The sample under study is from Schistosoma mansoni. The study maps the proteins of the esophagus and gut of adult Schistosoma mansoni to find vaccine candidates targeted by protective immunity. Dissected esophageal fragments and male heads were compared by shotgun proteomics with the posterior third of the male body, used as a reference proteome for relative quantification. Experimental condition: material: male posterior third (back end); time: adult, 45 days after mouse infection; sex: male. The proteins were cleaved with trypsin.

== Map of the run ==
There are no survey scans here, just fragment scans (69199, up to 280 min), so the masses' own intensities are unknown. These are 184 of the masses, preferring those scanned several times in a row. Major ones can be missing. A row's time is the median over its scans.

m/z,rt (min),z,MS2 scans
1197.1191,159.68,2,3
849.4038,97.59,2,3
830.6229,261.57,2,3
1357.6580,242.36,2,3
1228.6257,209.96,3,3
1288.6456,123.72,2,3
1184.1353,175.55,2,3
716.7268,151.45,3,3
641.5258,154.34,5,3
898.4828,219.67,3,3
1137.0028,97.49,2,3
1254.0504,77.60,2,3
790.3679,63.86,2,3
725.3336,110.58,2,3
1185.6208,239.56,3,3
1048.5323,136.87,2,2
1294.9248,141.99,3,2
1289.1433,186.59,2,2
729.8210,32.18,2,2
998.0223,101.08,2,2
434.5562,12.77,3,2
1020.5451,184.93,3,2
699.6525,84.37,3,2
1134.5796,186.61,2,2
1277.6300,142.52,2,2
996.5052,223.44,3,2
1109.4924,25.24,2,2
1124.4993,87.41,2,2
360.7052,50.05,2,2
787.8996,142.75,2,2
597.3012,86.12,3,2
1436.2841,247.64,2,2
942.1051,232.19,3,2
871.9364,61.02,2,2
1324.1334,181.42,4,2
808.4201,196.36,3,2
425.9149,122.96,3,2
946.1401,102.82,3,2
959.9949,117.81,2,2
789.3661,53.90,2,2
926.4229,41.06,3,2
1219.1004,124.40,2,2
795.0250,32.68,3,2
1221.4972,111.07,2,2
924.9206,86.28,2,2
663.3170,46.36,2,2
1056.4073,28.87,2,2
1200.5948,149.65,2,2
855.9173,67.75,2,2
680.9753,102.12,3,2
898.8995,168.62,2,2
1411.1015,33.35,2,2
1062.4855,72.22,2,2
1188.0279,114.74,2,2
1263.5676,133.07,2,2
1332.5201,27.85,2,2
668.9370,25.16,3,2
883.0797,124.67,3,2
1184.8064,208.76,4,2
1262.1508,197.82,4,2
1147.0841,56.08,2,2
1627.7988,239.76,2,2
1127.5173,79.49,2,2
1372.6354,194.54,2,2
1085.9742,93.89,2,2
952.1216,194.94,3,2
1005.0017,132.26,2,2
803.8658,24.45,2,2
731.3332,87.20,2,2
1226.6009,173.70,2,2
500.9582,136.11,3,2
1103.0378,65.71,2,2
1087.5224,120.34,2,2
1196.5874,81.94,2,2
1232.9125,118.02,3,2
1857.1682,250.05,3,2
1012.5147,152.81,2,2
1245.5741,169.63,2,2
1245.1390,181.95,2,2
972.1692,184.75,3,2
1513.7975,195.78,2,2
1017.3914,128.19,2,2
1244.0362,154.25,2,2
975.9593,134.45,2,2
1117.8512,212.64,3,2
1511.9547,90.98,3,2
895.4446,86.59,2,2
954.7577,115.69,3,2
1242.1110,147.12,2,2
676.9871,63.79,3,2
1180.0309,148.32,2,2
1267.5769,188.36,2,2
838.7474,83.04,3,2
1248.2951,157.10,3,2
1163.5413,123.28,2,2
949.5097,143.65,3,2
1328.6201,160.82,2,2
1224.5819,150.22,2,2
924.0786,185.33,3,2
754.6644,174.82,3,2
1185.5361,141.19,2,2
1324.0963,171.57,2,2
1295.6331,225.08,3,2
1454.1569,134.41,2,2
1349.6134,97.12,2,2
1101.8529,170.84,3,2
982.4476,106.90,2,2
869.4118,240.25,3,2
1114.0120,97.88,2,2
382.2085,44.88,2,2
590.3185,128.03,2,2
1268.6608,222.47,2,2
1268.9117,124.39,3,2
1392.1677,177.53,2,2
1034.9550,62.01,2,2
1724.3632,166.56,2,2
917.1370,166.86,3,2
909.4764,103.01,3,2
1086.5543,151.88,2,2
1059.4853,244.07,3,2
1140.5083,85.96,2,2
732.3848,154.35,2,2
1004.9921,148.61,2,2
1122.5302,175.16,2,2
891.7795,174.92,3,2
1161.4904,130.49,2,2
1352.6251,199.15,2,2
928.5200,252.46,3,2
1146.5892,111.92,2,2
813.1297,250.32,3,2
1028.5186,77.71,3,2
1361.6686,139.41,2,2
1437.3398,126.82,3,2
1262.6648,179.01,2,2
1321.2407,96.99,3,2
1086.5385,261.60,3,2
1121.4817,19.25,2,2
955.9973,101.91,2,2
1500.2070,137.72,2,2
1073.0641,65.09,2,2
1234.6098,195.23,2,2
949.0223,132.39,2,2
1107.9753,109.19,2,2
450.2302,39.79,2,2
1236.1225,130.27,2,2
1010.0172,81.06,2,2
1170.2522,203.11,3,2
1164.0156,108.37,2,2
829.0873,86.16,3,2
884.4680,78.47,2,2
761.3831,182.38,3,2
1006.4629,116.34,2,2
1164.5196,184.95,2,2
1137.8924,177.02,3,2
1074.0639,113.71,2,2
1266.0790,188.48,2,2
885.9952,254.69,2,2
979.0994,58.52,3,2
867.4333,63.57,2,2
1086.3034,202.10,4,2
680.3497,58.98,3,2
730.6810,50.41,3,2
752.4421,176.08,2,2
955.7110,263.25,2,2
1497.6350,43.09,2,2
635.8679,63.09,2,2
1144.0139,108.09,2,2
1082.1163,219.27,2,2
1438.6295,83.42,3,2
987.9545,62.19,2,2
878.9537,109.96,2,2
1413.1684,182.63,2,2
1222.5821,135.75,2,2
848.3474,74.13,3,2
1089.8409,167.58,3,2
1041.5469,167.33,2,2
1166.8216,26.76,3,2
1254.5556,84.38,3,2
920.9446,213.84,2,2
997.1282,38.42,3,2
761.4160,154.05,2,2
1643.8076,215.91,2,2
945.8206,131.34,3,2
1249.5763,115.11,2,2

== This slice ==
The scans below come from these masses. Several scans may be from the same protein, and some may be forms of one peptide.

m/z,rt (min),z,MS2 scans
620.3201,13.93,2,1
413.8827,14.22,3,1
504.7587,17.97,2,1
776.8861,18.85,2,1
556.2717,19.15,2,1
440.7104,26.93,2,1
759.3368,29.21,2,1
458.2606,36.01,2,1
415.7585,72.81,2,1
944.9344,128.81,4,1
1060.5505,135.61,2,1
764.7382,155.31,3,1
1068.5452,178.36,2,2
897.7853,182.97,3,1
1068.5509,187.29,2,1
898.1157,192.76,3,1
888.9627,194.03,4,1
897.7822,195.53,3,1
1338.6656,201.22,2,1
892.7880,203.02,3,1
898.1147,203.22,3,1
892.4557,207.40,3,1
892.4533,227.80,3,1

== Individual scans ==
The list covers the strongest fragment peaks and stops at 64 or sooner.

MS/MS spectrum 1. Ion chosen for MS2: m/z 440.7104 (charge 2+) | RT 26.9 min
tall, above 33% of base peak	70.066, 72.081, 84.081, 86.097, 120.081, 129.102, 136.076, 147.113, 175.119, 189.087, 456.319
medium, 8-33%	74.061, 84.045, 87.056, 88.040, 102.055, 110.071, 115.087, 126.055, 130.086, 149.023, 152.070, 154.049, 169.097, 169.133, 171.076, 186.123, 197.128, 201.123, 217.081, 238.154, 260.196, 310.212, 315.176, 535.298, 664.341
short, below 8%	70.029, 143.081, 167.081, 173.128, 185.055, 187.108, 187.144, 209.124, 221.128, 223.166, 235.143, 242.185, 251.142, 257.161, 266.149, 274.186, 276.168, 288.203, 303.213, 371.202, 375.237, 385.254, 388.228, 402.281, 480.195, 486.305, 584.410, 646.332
Peaks accounted for: 175.119 y1 +R, 274.186 y2 +V, 388.228 y3 +N, 535.298 y4 +F, 664.341 y5 +E, 217.081 b2 +SE, 257.161 y2-NH3, 371.202 y3-NH3, 646.332 y5-H2O, 189.087 a2, 72.081 Imm-V, 84.045 Imm-E-H2O, 87.056 Imm-N, 102.055 Imm-E, 120.081 Imm-F
Best hit: SEEFNVR, 0.99
Source protein: Choline transporter-like protein (A0A5K4F551)

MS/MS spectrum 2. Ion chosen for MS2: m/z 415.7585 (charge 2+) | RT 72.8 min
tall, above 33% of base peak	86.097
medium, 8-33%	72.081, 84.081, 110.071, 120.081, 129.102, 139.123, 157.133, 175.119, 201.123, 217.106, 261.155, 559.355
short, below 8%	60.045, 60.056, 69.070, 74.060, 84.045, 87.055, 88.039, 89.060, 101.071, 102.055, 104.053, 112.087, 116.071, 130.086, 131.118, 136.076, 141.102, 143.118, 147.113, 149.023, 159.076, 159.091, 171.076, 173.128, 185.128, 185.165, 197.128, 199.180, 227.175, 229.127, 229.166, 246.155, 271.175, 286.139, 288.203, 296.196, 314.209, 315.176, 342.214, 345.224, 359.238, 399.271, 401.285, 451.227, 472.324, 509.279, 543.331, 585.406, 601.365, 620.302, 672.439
Peaks accounted for: 175.119 y1 +R, 246.155 y2 +A, 359.238 y3 +L, 472.324 y4 +L, 559.355 y5 +S, 672.439 y6 +L, 159.076 b2 +SA, 229.127 y2-NH3, 342.214 y3-NH3, 271.175 y5-H2O²⁺, 60.045 a1, 157.133 int. AL-CO, 173.128 int. LS-CO, 185.128 int. AL, 199.180 int. LL-CO, 201.123 int. LS, 227.175 int. LL, 296.196 int. LSL-H2O, 314.209 int. LSL, 86.097 Imm-L/I, 112.087 Imm-R-NH3
Best hit: SALSLLAR, 0.95
Source protein: Choline transporter-like protein (A0A5K4F551)

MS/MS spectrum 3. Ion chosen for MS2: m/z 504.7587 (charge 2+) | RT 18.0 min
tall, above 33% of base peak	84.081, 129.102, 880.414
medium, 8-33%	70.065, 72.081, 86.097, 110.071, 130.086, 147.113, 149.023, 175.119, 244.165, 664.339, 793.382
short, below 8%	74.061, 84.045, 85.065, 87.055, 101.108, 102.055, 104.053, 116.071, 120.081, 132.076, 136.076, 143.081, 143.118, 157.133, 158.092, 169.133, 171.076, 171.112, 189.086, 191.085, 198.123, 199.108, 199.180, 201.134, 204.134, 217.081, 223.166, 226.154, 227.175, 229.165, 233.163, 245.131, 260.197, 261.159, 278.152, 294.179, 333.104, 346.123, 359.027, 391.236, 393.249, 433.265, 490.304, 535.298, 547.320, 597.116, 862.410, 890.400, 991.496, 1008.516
Compared with scan 1, the neutral mass is about 128.10 Da heavier. Recurring here: scan 1's y1, y4 and y5.
Peaks accounted for: 175.119 y1 +R, 535.298 y4 +FNV, 664.339 y5 +E, 793.382 y6 +E, 880.414 y7 +S, 158.092 y1-NH3, 862.410 y7-H2O, 198.123 b2-H2O, 199.108 b2-NH3, 101.108 a1, 346.123 int. SEE, 72.081 Imm-V, 84.045 Imm-E-H2O, 84.081 Imm-K-NH3, 87.055 Imm-N, 102.055 Imm-E, 120.081 Imm-F
Best hit: KSEEFNVR, 0.99
Source protein: Choline transporter-like protein (A0A5K4F551)

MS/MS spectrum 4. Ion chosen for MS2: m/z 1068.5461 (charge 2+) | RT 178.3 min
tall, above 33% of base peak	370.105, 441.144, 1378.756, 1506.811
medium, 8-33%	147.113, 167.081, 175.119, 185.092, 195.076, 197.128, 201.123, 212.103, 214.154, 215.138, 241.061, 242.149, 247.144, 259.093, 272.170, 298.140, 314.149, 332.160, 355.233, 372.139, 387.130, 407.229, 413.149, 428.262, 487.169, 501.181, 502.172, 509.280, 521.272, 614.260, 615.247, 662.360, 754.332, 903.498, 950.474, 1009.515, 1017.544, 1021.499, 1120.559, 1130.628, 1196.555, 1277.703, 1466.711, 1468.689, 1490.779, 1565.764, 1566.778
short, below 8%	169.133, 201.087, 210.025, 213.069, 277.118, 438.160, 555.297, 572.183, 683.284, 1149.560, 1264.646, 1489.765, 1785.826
Peaks accounted for: 147.113 y1 +K, 407.229 y3 +PY, 521.272 y4 +N, 950.474 y8, 242.149 b2 +QL, 355.233 b3 +I, 214.154 a2
Best hit: QLIYTYSGLFC(cam)VAVNPYK, 0.90
Source protein: Paramyosin (A0A3Q0KIP4)
Likely co-fragmented peptide: QM(ox)ENIQTFLNAAVAYGVPR (2+), giving 175.119 y1, 272.170 y2, 428.262 y4, 662.360 y6, 903.498 y9, 1017.544 y10, 1130.628 y11, 1277.703 y12, 1506.811 y14

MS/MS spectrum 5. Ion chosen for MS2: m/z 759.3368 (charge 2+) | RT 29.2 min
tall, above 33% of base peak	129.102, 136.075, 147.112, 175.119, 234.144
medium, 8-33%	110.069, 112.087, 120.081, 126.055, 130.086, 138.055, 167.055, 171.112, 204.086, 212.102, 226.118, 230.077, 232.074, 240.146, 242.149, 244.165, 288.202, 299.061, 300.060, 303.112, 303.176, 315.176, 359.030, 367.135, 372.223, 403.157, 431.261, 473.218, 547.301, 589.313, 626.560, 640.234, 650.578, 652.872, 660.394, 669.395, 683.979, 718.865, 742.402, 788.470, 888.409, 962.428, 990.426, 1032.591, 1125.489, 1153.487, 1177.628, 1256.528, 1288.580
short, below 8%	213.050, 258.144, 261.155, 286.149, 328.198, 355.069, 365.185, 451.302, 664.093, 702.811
Peaks accounted for: 147.112 y1 +K, 234.144 y2 +S, 365.185 y3 +M, 230.077 b2 +ND, 990.426 b9, 1153.487 b10 +Y, 129.102 y1-H2O, 130.086 y1-NH3, 213.050 b2-NH3, 962.428 a9, 1125.489 a10, 112.087 Imm-R-NH3, 136.075 Imm-Y
Best hit: NDGSAERPYYMSK, 0.90
Source protein: Choline transporter-like protein (A0A5K4F551)

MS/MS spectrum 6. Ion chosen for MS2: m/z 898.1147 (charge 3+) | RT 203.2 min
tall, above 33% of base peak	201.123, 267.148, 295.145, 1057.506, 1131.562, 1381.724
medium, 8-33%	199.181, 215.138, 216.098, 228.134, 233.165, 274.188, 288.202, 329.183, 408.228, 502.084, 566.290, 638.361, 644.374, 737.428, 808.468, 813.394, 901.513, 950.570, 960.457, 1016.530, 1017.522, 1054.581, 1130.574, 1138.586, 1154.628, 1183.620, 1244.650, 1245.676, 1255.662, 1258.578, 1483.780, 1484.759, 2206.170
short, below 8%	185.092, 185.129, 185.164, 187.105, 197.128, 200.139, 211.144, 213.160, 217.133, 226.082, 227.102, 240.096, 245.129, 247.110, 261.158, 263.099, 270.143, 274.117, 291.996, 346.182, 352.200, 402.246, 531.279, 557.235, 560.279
Peaks accounted for: 288.202 y2 +LR, 402.246 y3 +N, 644.374 y5 +LE, 901.513 y8 +ASV, 1016.530 y9 +D, 1131.562 y10 +N(deam), 566.290 y10²⁺, 1244.650 y11 +L, 1381.724 y12 +H, 295.145 b2 +FF, 408.228 b3 +L, 267.148 a2, 185.164 int. VL-CO, 197.128 int. LT-H2O, 200.139 int. NL-CO, 213.160 int. VL, 215.138 int. LT, 228.134 int. NL, 233.165 int. FL-CO, 261.158 int. FL, 329.183 int. NLT, 352.200 int. LTH
Best hit: FFLIEDM(ox)ANLTHLN(deam)DASVLENLR, 0.90
Source protein: Paramyosin (A0A3Q0KIP4)

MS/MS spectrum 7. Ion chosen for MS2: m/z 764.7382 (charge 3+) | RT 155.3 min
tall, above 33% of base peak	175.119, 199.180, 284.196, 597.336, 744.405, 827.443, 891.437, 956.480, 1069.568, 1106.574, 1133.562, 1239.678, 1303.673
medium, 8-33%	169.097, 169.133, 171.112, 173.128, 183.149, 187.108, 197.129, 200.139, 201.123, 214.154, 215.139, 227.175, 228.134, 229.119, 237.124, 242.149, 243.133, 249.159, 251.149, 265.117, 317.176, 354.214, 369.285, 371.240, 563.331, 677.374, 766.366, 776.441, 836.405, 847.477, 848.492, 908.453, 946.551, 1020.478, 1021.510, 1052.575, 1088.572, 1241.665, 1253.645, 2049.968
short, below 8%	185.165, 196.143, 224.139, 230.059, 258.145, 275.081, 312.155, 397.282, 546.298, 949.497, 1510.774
Compared with scan 4, this peptide measures about 156.12 Da heavier. The peaks in common include scan 4's b2. Shifted by that mass: scan 4's y3 to 563.331 (y4 here), y4 to 677.374 (y5 here), y8 to 1106.574 (y9 here).
Peaks accounted for: 175.119 y1 +R, 563.331 y4 +PYK, 677.374 y5 +N, 776.441 y6 +V, 847.477 y7 +A, 946.551 y8 +V, 1106.574 y9 +C(cam), 1253.645 y10 +F, 1510.774 y13 +SGL, 242.149 b2 +QL, 546.298 y4-NH3, 224.139 b2-H2O, 908.453 b8-H2O, 214.154 a2, 258.145 int. SGL
Best hit: QLIYTYSGLFC(cam)VAVNPYKR, 0.90
Source protein: Paramyosin (A0A3Q0KIP4)

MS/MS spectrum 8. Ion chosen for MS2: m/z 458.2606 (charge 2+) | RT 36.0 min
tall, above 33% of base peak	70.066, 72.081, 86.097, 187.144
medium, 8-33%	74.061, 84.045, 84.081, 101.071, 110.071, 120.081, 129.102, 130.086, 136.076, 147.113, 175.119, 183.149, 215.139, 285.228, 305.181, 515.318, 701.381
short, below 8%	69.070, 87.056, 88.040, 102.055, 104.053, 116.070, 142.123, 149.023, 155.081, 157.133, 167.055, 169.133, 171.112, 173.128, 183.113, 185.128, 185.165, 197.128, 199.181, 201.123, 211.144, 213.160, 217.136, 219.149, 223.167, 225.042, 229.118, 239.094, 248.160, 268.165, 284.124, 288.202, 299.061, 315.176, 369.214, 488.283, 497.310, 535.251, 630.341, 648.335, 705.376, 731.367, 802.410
Peaks accounted for: 147.113 y1 +K, 248.160 y2 +T, 305.181 y3 +G, 515.318 y5 +PI, 630.341 y6 +D, 701.381 y7 +A, 215.139 b2 +TI, 129.102 y1-H2O, 130.086 y1-NH3, 201.123 y4-NH3²⁺, 497.310 y5-H2O, 197.128 b2-H2O, 268.165 b3-H2O, 74.061 a1, 187.144 a2, 157.133 int. IA-CO, 171.112 int. IG, 183.149 int. PI-CO, 185.128 int. IA, 211.144 int. PI, 284.124 int. ADP, 369.214 int. PIGT, 70.066 Imm-P, 84.081 Imm-K-NH3, 86.097 Imm-L/I, 88.040 Imm-D
Best hit: TIADPIGTK, 0.99
Source protein: Choline transporter-like protein (A0A5K4F551)

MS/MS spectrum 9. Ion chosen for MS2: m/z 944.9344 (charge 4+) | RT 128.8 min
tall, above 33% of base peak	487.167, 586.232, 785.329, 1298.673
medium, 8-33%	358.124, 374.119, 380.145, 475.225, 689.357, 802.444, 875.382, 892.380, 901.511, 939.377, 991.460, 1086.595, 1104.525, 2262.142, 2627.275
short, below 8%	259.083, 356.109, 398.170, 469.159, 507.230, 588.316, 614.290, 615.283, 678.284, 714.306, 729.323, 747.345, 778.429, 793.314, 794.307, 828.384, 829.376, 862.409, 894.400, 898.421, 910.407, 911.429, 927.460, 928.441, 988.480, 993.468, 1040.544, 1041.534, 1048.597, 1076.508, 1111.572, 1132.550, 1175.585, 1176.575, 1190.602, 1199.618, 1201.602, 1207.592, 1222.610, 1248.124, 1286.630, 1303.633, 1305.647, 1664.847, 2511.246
Peaks accounted for: -
Best hit: unidentified

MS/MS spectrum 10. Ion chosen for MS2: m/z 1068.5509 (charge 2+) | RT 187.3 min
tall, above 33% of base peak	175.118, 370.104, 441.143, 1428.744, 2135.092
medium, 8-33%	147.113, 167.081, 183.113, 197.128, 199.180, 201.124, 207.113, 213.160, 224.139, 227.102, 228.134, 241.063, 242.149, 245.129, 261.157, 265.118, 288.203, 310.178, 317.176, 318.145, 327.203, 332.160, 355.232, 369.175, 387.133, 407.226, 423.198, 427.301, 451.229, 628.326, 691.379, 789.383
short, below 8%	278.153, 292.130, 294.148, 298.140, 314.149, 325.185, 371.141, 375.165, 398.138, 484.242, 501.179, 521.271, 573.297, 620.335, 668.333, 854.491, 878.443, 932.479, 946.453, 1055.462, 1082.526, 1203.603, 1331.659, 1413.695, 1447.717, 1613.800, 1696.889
Same precursor as scan 4, but 9 min later. The peaks in common include scan 4's b2, b3, y1, y3 and y4.
Peaks accounted for: 147.113 y1 +K, 310.178 y2 +Y, 407.226 y3 +P, 521.271 y4 +N, 620.335 y5 +V, 691.379 y6 +A, 242.149 b2 +QL, 355.232 b3 +I, 224.139 b2-H2O
Best hit: QLIYTYSGLFC(cam)VAVNPYK, 0.90
Source protein: Paramyosin (A0A3Q0KIP4)

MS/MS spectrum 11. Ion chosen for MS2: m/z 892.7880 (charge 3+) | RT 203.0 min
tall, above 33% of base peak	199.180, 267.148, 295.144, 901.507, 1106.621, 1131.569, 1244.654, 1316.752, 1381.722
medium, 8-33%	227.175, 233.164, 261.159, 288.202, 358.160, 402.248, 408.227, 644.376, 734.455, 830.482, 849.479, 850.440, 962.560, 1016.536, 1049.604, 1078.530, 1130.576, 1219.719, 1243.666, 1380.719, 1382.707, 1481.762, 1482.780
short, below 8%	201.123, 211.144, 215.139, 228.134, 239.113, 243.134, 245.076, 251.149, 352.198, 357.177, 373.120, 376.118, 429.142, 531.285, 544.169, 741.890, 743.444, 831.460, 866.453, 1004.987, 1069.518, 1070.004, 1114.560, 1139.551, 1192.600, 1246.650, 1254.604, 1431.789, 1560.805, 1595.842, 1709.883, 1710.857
Compared with scan 6, this peptide measures about 15.98 Da lighter. Shared peaks include that scan's y2, y3, y5, y8, y9, y10, y11 and y12.
Peaks accounted for: 288.202 y2 +LR, 402.248 y3 +N, 531.285 y4 +E, 644.376 y5 +L, 743.444 y6 +V, 830.482 y7 +S, 901.507 y8 +A, 1016.536 y9 +D, 1131.569 y10 +N(deam), 1244.654 y11 +L, 1381.722 y12 +H, 1482.780 y13 +T, 741.890 y13²⁺, 1595.842 y14 +L, 1709.883 y15 +N, 1078.530 y19²⁺, 295.144 b2 +FF, 408.227 b3 +L, 1004.987 y18-H2O²⁺, 1069.518 y19-H2O²⁺, 1070.004 y19-NH3²⁺, 267.148 a2, 199.180 int. LI-CO, 215.139 int. LT, 227.175 int. LI, 228.134 int. NL, 233.164 int. FL-CO, 239.113 int. TH, 243.134 int. IE, 245.076 int. ED, 251.149 int. HL, 261.159 int. FL, 352.198 int. LTH, 357.177 int. LEN, 358.160 int. IED, 376.118 int. EDM
Best hit: FFLIEDMANLTHLN(deam)DASVLENLR, 0.98
Source protein: Paramyosin (A0A3Q0KIP4)

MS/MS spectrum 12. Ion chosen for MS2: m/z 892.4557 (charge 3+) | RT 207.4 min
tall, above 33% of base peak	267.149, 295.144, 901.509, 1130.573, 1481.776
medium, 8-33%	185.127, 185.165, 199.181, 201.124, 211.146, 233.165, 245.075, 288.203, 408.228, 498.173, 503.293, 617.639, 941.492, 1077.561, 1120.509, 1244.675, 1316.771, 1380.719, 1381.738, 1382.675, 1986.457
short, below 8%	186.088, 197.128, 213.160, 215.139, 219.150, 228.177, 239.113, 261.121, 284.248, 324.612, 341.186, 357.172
Relative to scan 11, the neutral mass is about 1.00 Da lighter. Shared peaks include scan 11's b2, b3, y2 and y8. Shifted by that mass: that scan's y10 to 1130.573, y12 to 1380.719, y13 to 1481.776.
Peaks accounted for: 288.203 y2 +LR, 901.509 y8, 1130.573 y10 +ND, 1380.719 y12 +HL, 1481.776 y13 +T, 295.144 b2 +FF, 408.228 b3 +L, 267.149 a2, 185.165 int. VL-CO, 186.088 int. AN, 197.128 int. LT-H2O, 213.160 int. VL, 215.139 int. LT, 239.113 int. TH, 245.075 int. ED
Best hit: FFLIEDMANLTHLNDASVLENLR, 0.90
Source protein: Paramyosin (A0A3Q0KIP4)

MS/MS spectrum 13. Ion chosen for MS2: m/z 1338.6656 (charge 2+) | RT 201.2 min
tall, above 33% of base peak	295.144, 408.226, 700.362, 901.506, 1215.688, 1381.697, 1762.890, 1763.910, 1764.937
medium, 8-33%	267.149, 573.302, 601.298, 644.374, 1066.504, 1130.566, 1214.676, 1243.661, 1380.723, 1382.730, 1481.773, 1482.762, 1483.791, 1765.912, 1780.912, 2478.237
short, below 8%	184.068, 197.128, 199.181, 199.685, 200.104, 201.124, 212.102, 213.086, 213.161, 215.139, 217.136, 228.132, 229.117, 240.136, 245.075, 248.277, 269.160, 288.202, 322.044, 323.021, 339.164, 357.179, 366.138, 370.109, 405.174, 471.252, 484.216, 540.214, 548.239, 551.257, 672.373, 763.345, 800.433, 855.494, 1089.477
The same neutral mass as scan 11, at another charge, but 2 min earlier. A modification may sit on another residue here, which would move the fragments between the two sites. The peaks in common include that scan's b2, b3, y2, y5 and y8.
Peaks accounted for: 288.202 y2 +LR, 644.374 y5 +LEN, 901.506 y8 +ASV, 1130.566 y10 +ND, 1243.661 y11 +L, 1380.723 y12 +H, 1481.773 y13 +T, 1780.912 y16 +AN(deam)L, 295.144 b2 +FF, 408.226 b3 +L, 1762.890 y16-H2O, 1763.910 y16-NH3, 267.149 a2, 339.164 int. LEN-H2O, 357.179 int. LEN
Best hit: FFLIEDMAN(deam)LTHLNDASVLENLR, 0.90
Source protein: Paramyosin (A0A3Q0KIP4)

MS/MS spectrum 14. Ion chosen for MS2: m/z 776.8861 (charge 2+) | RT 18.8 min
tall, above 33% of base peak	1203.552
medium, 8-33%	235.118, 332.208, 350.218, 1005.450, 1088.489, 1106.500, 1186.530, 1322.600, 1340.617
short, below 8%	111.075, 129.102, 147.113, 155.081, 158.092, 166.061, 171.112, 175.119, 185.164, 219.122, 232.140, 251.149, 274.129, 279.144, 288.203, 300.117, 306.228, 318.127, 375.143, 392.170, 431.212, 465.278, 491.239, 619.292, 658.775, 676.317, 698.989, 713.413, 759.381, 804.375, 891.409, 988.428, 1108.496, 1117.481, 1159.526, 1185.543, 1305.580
Peaks accounted for: 175.119 y1 +R, 232.140 y2 +G, 392.170 y3 +C(cam), 491.239 y4 +V, 619.292 y5 +Q, 676.317 y6 +G, 804.375 y7 +Q, 891.409 y8 +S, 1005.450 y9 +N, 1106.500 y10 +T, 1203.552 y11 +P, 1340.617 y12 +H, 350.218 b3 +VIH, 158.092 y1-NH3, 375.143 y3-NH3, 988.428 y9-NH3, 1088.489 y10-H2O, 1185.543 y11-H2O, 1186.530 y11-NH3, 1322.600 y12-H2O, 332.208 b3-H2O, 185.164 a2, 235.118 int. HP, 251.149 int. IH
Best hit: VIHPTNSQGQVC(cam)GR, 0.99
Source protein: Choline transporter-like protein (A0A5K4F551)

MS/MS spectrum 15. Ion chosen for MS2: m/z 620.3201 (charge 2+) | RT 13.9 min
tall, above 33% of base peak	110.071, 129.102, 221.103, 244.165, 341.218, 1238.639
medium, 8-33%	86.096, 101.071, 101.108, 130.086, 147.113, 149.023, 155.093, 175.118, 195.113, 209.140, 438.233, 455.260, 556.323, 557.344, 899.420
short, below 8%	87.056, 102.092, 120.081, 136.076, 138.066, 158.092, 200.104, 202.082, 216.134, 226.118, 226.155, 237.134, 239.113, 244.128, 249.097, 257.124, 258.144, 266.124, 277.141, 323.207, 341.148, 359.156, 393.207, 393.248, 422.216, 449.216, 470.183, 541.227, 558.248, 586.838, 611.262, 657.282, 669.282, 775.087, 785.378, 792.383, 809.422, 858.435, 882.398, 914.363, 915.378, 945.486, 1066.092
Peaks accounted for: 147.113 y1 +K, 244.165 y2 +P, 341.218 y3 +P, 455.260 y4 +N, 244.128 b2 +KD, 359.156 b3 +D, 558.248 b5 +AQ, 785.378 b7 +QV, 899.420 b8 +N, 129.102 y1-H2O, 130.086 y1-NH3, 226.155 y2-H2O, 323.207 y3-H2O, 438.233 y4-NH3, 226.118 b2-H2O, 341.148 b3-H2O, 541.227 b5-NH3, 669.282 b6-NH3, 882.398 b8-NH3, 101.108 a1, 216.134 a2, 87.056 Imm-N, 101.071 Imm-Q
Best hit: KDDAQQVNPPK, 0.99
Source protein: Paramyosin (A0A3Q0KIP4)

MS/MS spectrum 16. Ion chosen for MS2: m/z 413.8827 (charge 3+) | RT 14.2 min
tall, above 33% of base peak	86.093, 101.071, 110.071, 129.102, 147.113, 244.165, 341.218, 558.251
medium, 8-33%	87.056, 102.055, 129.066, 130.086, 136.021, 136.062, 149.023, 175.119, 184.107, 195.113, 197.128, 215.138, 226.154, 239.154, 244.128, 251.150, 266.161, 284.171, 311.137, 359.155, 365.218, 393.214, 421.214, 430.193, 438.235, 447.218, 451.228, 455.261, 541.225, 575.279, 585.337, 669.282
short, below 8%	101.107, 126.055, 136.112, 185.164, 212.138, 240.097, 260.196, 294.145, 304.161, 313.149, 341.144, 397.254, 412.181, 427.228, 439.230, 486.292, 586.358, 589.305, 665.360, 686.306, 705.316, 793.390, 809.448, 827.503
Same neutral mass as scan 15, at another charge and at about the same time. Recurring here: that scan's b2, b3, b5, y1, y2, y3 and y4.
Peaks accounted for: 147.113 y1 +K, 244.165 y2 +P, 341.218 y3 +P, 455.261 y4 +N, 244.128 b2 +KD, 359.155 b3 +D, 430.193 b4 +A, 558.251 b5 +Q, 686.306 b6 +Q, 129.102 y1-H2O, 130.086 y1-NH3, 226.154 y2-H2O, 438.235 y4-NH3, 665.360 y6-NH3, 341.144 b3-H2O, 412.181 b4-H2O, 541.225 b5-NH3, 669.282 b6-NH3, 101.107 a1, 427.228 int. AQQV, 439.230 int. QVNP, 87.056 Imm-N, 101.071 Imm-Q
Best hit: KDDAQQVNPPK, 0.99
Source protein: Paramyosin (A0A3Q0KIP4)

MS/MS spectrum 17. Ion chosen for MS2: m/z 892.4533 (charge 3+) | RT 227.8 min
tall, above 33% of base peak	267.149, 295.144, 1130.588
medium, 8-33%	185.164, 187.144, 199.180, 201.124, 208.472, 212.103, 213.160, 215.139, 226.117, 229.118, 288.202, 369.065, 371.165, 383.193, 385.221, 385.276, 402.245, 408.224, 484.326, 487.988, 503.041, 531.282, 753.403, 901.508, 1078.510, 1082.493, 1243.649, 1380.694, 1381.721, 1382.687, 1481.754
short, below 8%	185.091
The same precursor as scan 12, but 20 min later. Shared peaks include that scan's b2, b3, y2, y8, y10 and y13.
Peaks accounted for: 288.202 y2 +LR, 402.245 y3 +N, 531.282 y4 +E, 901.508 y8, 1130.588 y10 +ND, 1243.649 y11 +L, 1481.754 y13 +TH, 295.144 b2 +FF, 408.224 b3 +L, 385.221 y3-NH3, 267.149 a2, 185.164 int. VL-CO, 187.144 int. LT-CO, 213.160 int. VL, 215.139 int. LT
Best hit: FFLIEDMANLTHLNDASVLENLR, 0.90
Source protein: Paramyosin (A0A3Q0KIP4)

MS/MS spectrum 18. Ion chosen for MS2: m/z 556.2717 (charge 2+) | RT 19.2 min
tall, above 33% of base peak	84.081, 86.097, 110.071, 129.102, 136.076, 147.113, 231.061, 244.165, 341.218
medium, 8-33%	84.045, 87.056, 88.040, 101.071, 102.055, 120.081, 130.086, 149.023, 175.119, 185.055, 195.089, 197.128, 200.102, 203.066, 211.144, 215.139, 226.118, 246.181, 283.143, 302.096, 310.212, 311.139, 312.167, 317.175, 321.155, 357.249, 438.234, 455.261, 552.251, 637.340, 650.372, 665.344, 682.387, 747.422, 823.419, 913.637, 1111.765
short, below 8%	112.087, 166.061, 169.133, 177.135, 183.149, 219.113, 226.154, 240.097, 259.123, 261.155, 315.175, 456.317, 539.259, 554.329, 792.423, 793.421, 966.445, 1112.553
Relative to scan 15, this peptide measures about 128.10 Da lighter. Recurring here: that scan's y1, y2, y3 and y4. Moved by the same mass: that scan's b3 to 231.061 (b2 here).
Peaks accounted for: 147.113 y1 +K, 244.165 y2 +P, 341.218 y3 +P, 455.261 y4 +N, 554.329 y5 +V, 682.387 y6 +Q, 231.061 b2 +DD, 302.096 b3 +A, 129.102 y1-H2O, 130.086 y1-NH3, 226.154 y2-H2O, 438.234 y4-NH3, 793.421 y7-NH3, 88.040 a1, 203.066 a2, 84.045 Imm-Q-NH3, 84.081 Imm-K-NH3, 87.056 Imm-N, 101.071 Imm-Q
Best hit: DDAQQVNPPK, 0.99
Source protein: Paramyosin (A0A3Q0KIP4)

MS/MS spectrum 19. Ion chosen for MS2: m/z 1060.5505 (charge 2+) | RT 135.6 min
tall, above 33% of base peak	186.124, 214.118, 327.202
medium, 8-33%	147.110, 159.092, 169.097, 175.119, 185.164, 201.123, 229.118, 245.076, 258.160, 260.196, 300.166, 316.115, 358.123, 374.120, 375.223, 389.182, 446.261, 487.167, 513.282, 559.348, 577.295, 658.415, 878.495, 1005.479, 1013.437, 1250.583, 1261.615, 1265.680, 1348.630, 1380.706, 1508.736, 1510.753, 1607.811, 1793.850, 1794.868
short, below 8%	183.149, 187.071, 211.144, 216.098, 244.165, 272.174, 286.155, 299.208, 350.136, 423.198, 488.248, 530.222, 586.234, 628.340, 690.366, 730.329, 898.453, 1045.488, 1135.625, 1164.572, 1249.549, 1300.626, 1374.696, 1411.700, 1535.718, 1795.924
Peaks accounted for: 260.196 y2 +IK, 375.223 y3 +D, 446.261 y4 +A, 559.348 y5 +L, 658.415 y6 +V, 878.495 y8 +GY, 1135.625 y10 +KE, 1508.736 y13 +EDE, 1607.811 y14 +V, 214.118 b2 +NV, 327.202 b3 +I, 513.282 b4 +W, 186.124 a2, 299.208 a3, 187.071 int. EG, 201.123 int. VE-CO, 229.118 int. VE, 245.076 int. ED, 258.160 int. WV-CO, 286.155 int. WV, 350.136 int. EGY, 374.120 int. EDE, 530.222 int. WVED, 159.092 Imm-W
Best hit: NVIWVEDEKEGYVLADIK, 0.99
Source protein: Paramyosin (A0A3Q0KIP4)

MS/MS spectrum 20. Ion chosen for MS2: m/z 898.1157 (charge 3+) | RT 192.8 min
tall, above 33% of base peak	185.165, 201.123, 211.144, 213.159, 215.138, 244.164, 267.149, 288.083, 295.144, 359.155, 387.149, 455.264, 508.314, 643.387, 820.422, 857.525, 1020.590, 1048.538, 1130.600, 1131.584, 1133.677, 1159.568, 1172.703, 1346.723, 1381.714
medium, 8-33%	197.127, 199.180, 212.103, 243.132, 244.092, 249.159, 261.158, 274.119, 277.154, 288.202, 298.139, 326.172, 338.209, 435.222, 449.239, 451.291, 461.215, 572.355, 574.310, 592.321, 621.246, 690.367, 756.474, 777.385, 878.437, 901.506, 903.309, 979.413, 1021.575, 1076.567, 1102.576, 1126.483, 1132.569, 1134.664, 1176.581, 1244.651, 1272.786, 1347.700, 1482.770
The same precursor as scan 6, but 10 min earlier. The peaks in common include that scan's b2, y2, y8, y10, y11 and y12.
Peaks accounted for: 288.202 y2 +LR, 901.506 y8, 1131.584 y10 +N(deam)D, 1244.651 y11 +L, 1381.714 y12 +H, 1482.770 y13 +T, 295.144 b2 +FF, 267.149 a2
Best hit: FFLIEDM(ox)ANLTHLN(deam)DASVLENLR, 0.65 or FFLIEDM(ox)ANLTHLNDASVLEN(deam)LR, 0.10 or other, 0.25
Same sequence; the site is what is uncertain.
Source protein: Paramyosin (A0A3Q0KIP4), if the peptide is right

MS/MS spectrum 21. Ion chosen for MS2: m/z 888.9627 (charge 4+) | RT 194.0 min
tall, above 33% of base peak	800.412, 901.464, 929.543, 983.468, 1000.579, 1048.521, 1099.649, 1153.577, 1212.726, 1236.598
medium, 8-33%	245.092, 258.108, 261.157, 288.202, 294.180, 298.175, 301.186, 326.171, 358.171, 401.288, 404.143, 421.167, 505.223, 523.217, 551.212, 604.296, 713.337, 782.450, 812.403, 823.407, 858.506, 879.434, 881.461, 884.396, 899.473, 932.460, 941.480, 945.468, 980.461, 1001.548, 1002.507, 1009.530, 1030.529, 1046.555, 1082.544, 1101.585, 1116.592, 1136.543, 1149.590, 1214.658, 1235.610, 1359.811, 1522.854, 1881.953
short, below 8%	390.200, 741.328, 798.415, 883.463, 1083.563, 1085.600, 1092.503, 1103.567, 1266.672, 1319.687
Peaks accounted for: 261.157 y3 +GGK, 390.200 y4 +E, 505.223 y5 +D, 604.296 y6 +V, 800.412 y8 +PV, 901.464 y9 +T, 1048.521 y10 +F, 358.171 b3 +NKD, 884.396 b8, 983.468 b9 +V, 1082.544 b10 +V, 1153.577 b11 +A, 1266.672 b12 +L, 1881.953 b18, 941.480 b18²⁺, 1046.555 b20²⁺ +PL, 883.463 y9-H2O, 1030.529 y10-H2O, 1136.543 b11-NH3, 932.460 b18-H2O²⁺, 298.175 int. TPV, 326.171 int. DPL
Best hit: NKDPLNDSVVALLGDSKDPLVSNLFTPVVDEGGK, 0.90
Source protein: a variant or close relative of Paramyosin (A0A3Q0KIP4)

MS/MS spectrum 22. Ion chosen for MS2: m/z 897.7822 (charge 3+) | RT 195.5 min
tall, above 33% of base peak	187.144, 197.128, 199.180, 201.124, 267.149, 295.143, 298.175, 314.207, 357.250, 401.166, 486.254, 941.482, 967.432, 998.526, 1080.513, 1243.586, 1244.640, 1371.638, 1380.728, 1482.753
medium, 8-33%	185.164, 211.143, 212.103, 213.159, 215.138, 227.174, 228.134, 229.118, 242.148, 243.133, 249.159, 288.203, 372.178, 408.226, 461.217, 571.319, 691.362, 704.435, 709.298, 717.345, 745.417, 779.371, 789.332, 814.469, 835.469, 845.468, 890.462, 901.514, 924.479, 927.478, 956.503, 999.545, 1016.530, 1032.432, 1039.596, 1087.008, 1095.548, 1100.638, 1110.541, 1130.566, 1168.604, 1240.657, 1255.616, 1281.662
Relative to scan 6, the neutral mass is about 1.00 Da lighter. The peaks in common include scan 6's b2, b3, y2, y8 and y9. Moved by the same mass: scan 6's y10 to 1130.566, y12 to 1380.728.
Peaks accounted for: 288.203 y2 +LR, 901.514 y8, 1016.530 y9 +D, 1130.566 y10 +N, 1380.728 y12 +HL, 890.462 y16²⁺, 295.143 b2 +FF, 408.226 b3 +L, 998.526 y9-H2O, 267.149 a2
Best hit: FFLIEDM(ox)ANLTHLNDASVLENLR, 0.90
Source protein: Paramyosin (A0A3Q0KIP4)

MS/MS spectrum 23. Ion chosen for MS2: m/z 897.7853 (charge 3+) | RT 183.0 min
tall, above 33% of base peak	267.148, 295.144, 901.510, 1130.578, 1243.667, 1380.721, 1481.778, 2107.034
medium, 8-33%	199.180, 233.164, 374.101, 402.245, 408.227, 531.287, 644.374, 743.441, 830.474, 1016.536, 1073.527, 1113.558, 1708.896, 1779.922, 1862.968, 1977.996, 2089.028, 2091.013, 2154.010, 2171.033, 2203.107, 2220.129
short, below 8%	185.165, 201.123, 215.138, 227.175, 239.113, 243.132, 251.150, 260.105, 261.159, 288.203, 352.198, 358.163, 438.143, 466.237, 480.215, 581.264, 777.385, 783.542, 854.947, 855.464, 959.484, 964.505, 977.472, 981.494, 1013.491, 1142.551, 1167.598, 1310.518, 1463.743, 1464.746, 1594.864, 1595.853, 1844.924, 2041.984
Same precursor as scan 22, but 13 min earlier. Recurring here: that scan's b2, b3, y2, y8, y9, y10 and y12.
Peaks accounted for: 288.203 y2 +LR, 402.245 y3 +N, 531.287 y4 +E, 644.374 y5 +L, 743.441 y6 +V, 830.474 y7 +S, 901.510 y8 +A, 1016.536 y9 +D, 1130.578 y10 +N, 1243.667 y11 +L, 1380.721 y12 +H, 1481.778 y13 +T, 1594.864 y14 +L, 1708.896 y15 +N, 854.947 y15²⁺, 1779.922 y16 +A, 2041.984 y18 +DM(ox), 2171.033 y19 +E, 1142.551 y20²⁺ +I, 295.144 b2 +FF, 408.227 b3 +L, 1113.558 y10-NH3, 1463.743 y13-H2O, 1464.746 y13-NH3, 1862.968 y17-CH4SO, 1977.996 y18-CH4SO, 2107.034 y19-CH4SO, 2154.010 y19-NH3, 2220.129 y20-CH4SO, 267.148 a2, 199.180 int. LI-CO, 215.138 int. LT, 227.175 int. LI, 233.164 int. FL-CO, 239.113 int. TH, 243.132 int. IE, 251.150 int. HL, 261.159 int. FL, 352.198 int. LTH, 358.163 int. IED, 466.237 int. NLTH
Best hit: FFLIEDM(ox)ANLTHLNDASVLENLR, 0.99
Source protein: Paramyosin (A0A3Q0KIP4)

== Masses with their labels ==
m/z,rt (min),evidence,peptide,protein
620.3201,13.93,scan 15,KDDAQQVNPPK,Paramyosin (A0A3Q0KIP4)
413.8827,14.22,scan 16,KDDAQQVNPPK,Paramyosin (A0A3Q0KIP4)
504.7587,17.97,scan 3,KSEEFNVR,Choline transporter-like protein (A0A5K4F551)
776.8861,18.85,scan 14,VIHPTNSQGQVC(cam)GR,Choline transporter-like protein (A0A5K4F551)
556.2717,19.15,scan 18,DDAQQVNPPK,Paramyosin (A0A3Q0KIP4)
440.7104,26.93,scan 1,SEEFNVR,Choline transporter-like protein (A0A5K4F551)
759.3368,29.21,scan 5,NDGSAERPYYMSK,Choline transporter-like protein (A0A5K4F551)
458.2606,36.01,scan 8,TIADPIGTK,Choline transporter-like protein (A0A5K4F551)
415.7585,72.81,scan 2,SALSLLAR,Choline transporter-like protein (A0A5K4F551)
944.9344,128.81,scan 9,unassigned,-
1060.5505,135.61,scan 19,NVIWVEDEKEGYVLADIK,Paramyosin (A0A3Q0KIP4)
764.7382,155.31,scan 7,QLIYTYSGLFC(cam)VAVNPYKR,Paramyosin (A0A3Q0KIP4)
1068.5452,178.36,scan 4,QLIYTYSGLFC(cam)VAVNPYK,Paramyosin (A0A3Q0KIP4)
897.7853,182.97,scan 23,FFLIEDM(ox)ANLTHLNDASVLENLR,Paramyosin (A0A3Q0KIP4)
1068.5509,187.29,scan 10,QLIYTYSGLFC(cam)VAVNPYK,Paramyosin (A0A3Q0KIP4)
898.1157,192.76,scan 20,FFLIEDM(ox)ANLTHLN(deam)DASVLENLR (uncertain),"Paramyosin (A0A3Q0KIP4), if the peptide is right"
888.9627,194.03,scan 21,NKDPLNDSVVALLGDSKDPLVSNLFTPVVDEGGK,a variant or close relative of Paramyosin (A0A3Q0KIP4)
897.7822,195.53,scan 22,FFLIEDM(ox)ANLTHLNDASVLENLR,Paramyosin (A0A3Q0KIP4)
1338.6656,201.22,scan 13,FFLIEDMAN(deam)LTHLNDASVLENLR,Paramyosin (A0A3Q0KIP4)
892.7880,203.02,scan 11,FFLIEDMANLTHLN(deam)DASVLENLR,Paramyosin (A0A3Q0KIP4)
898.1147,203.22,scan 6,FFLIEDM(ox)ANLTHLN(deam)DASVLENLR,Paramyosin (A0A3Q0KIP4)
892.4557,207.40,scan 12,FFLIEDMANLTHLNDASVLENLR,Paramyosin (A0A3Q0KIP4)
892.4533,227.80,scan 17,FFLIEDMANLTHLNDASVLENLR,Paramyosin (A0A3Q0KIP4)

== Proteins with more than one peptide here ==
- Scans 1, 2, 3, 5, 8 and 14: 6 peptides of Choline transporter-like protein (A0A5K4F551). These scans cover residues 58-71, 123-130, 390-398, 587-594 and 691-703 of its 725 residues.
- Scans 4, 6, 7, 10, 11, 12, 13, 15, 16, 17, 18, 19, 21, 22 and 23: 7 peptides of Paramyosin (A0A3Q0KIP4) or of its close relatives. Scan 20 may belong here too.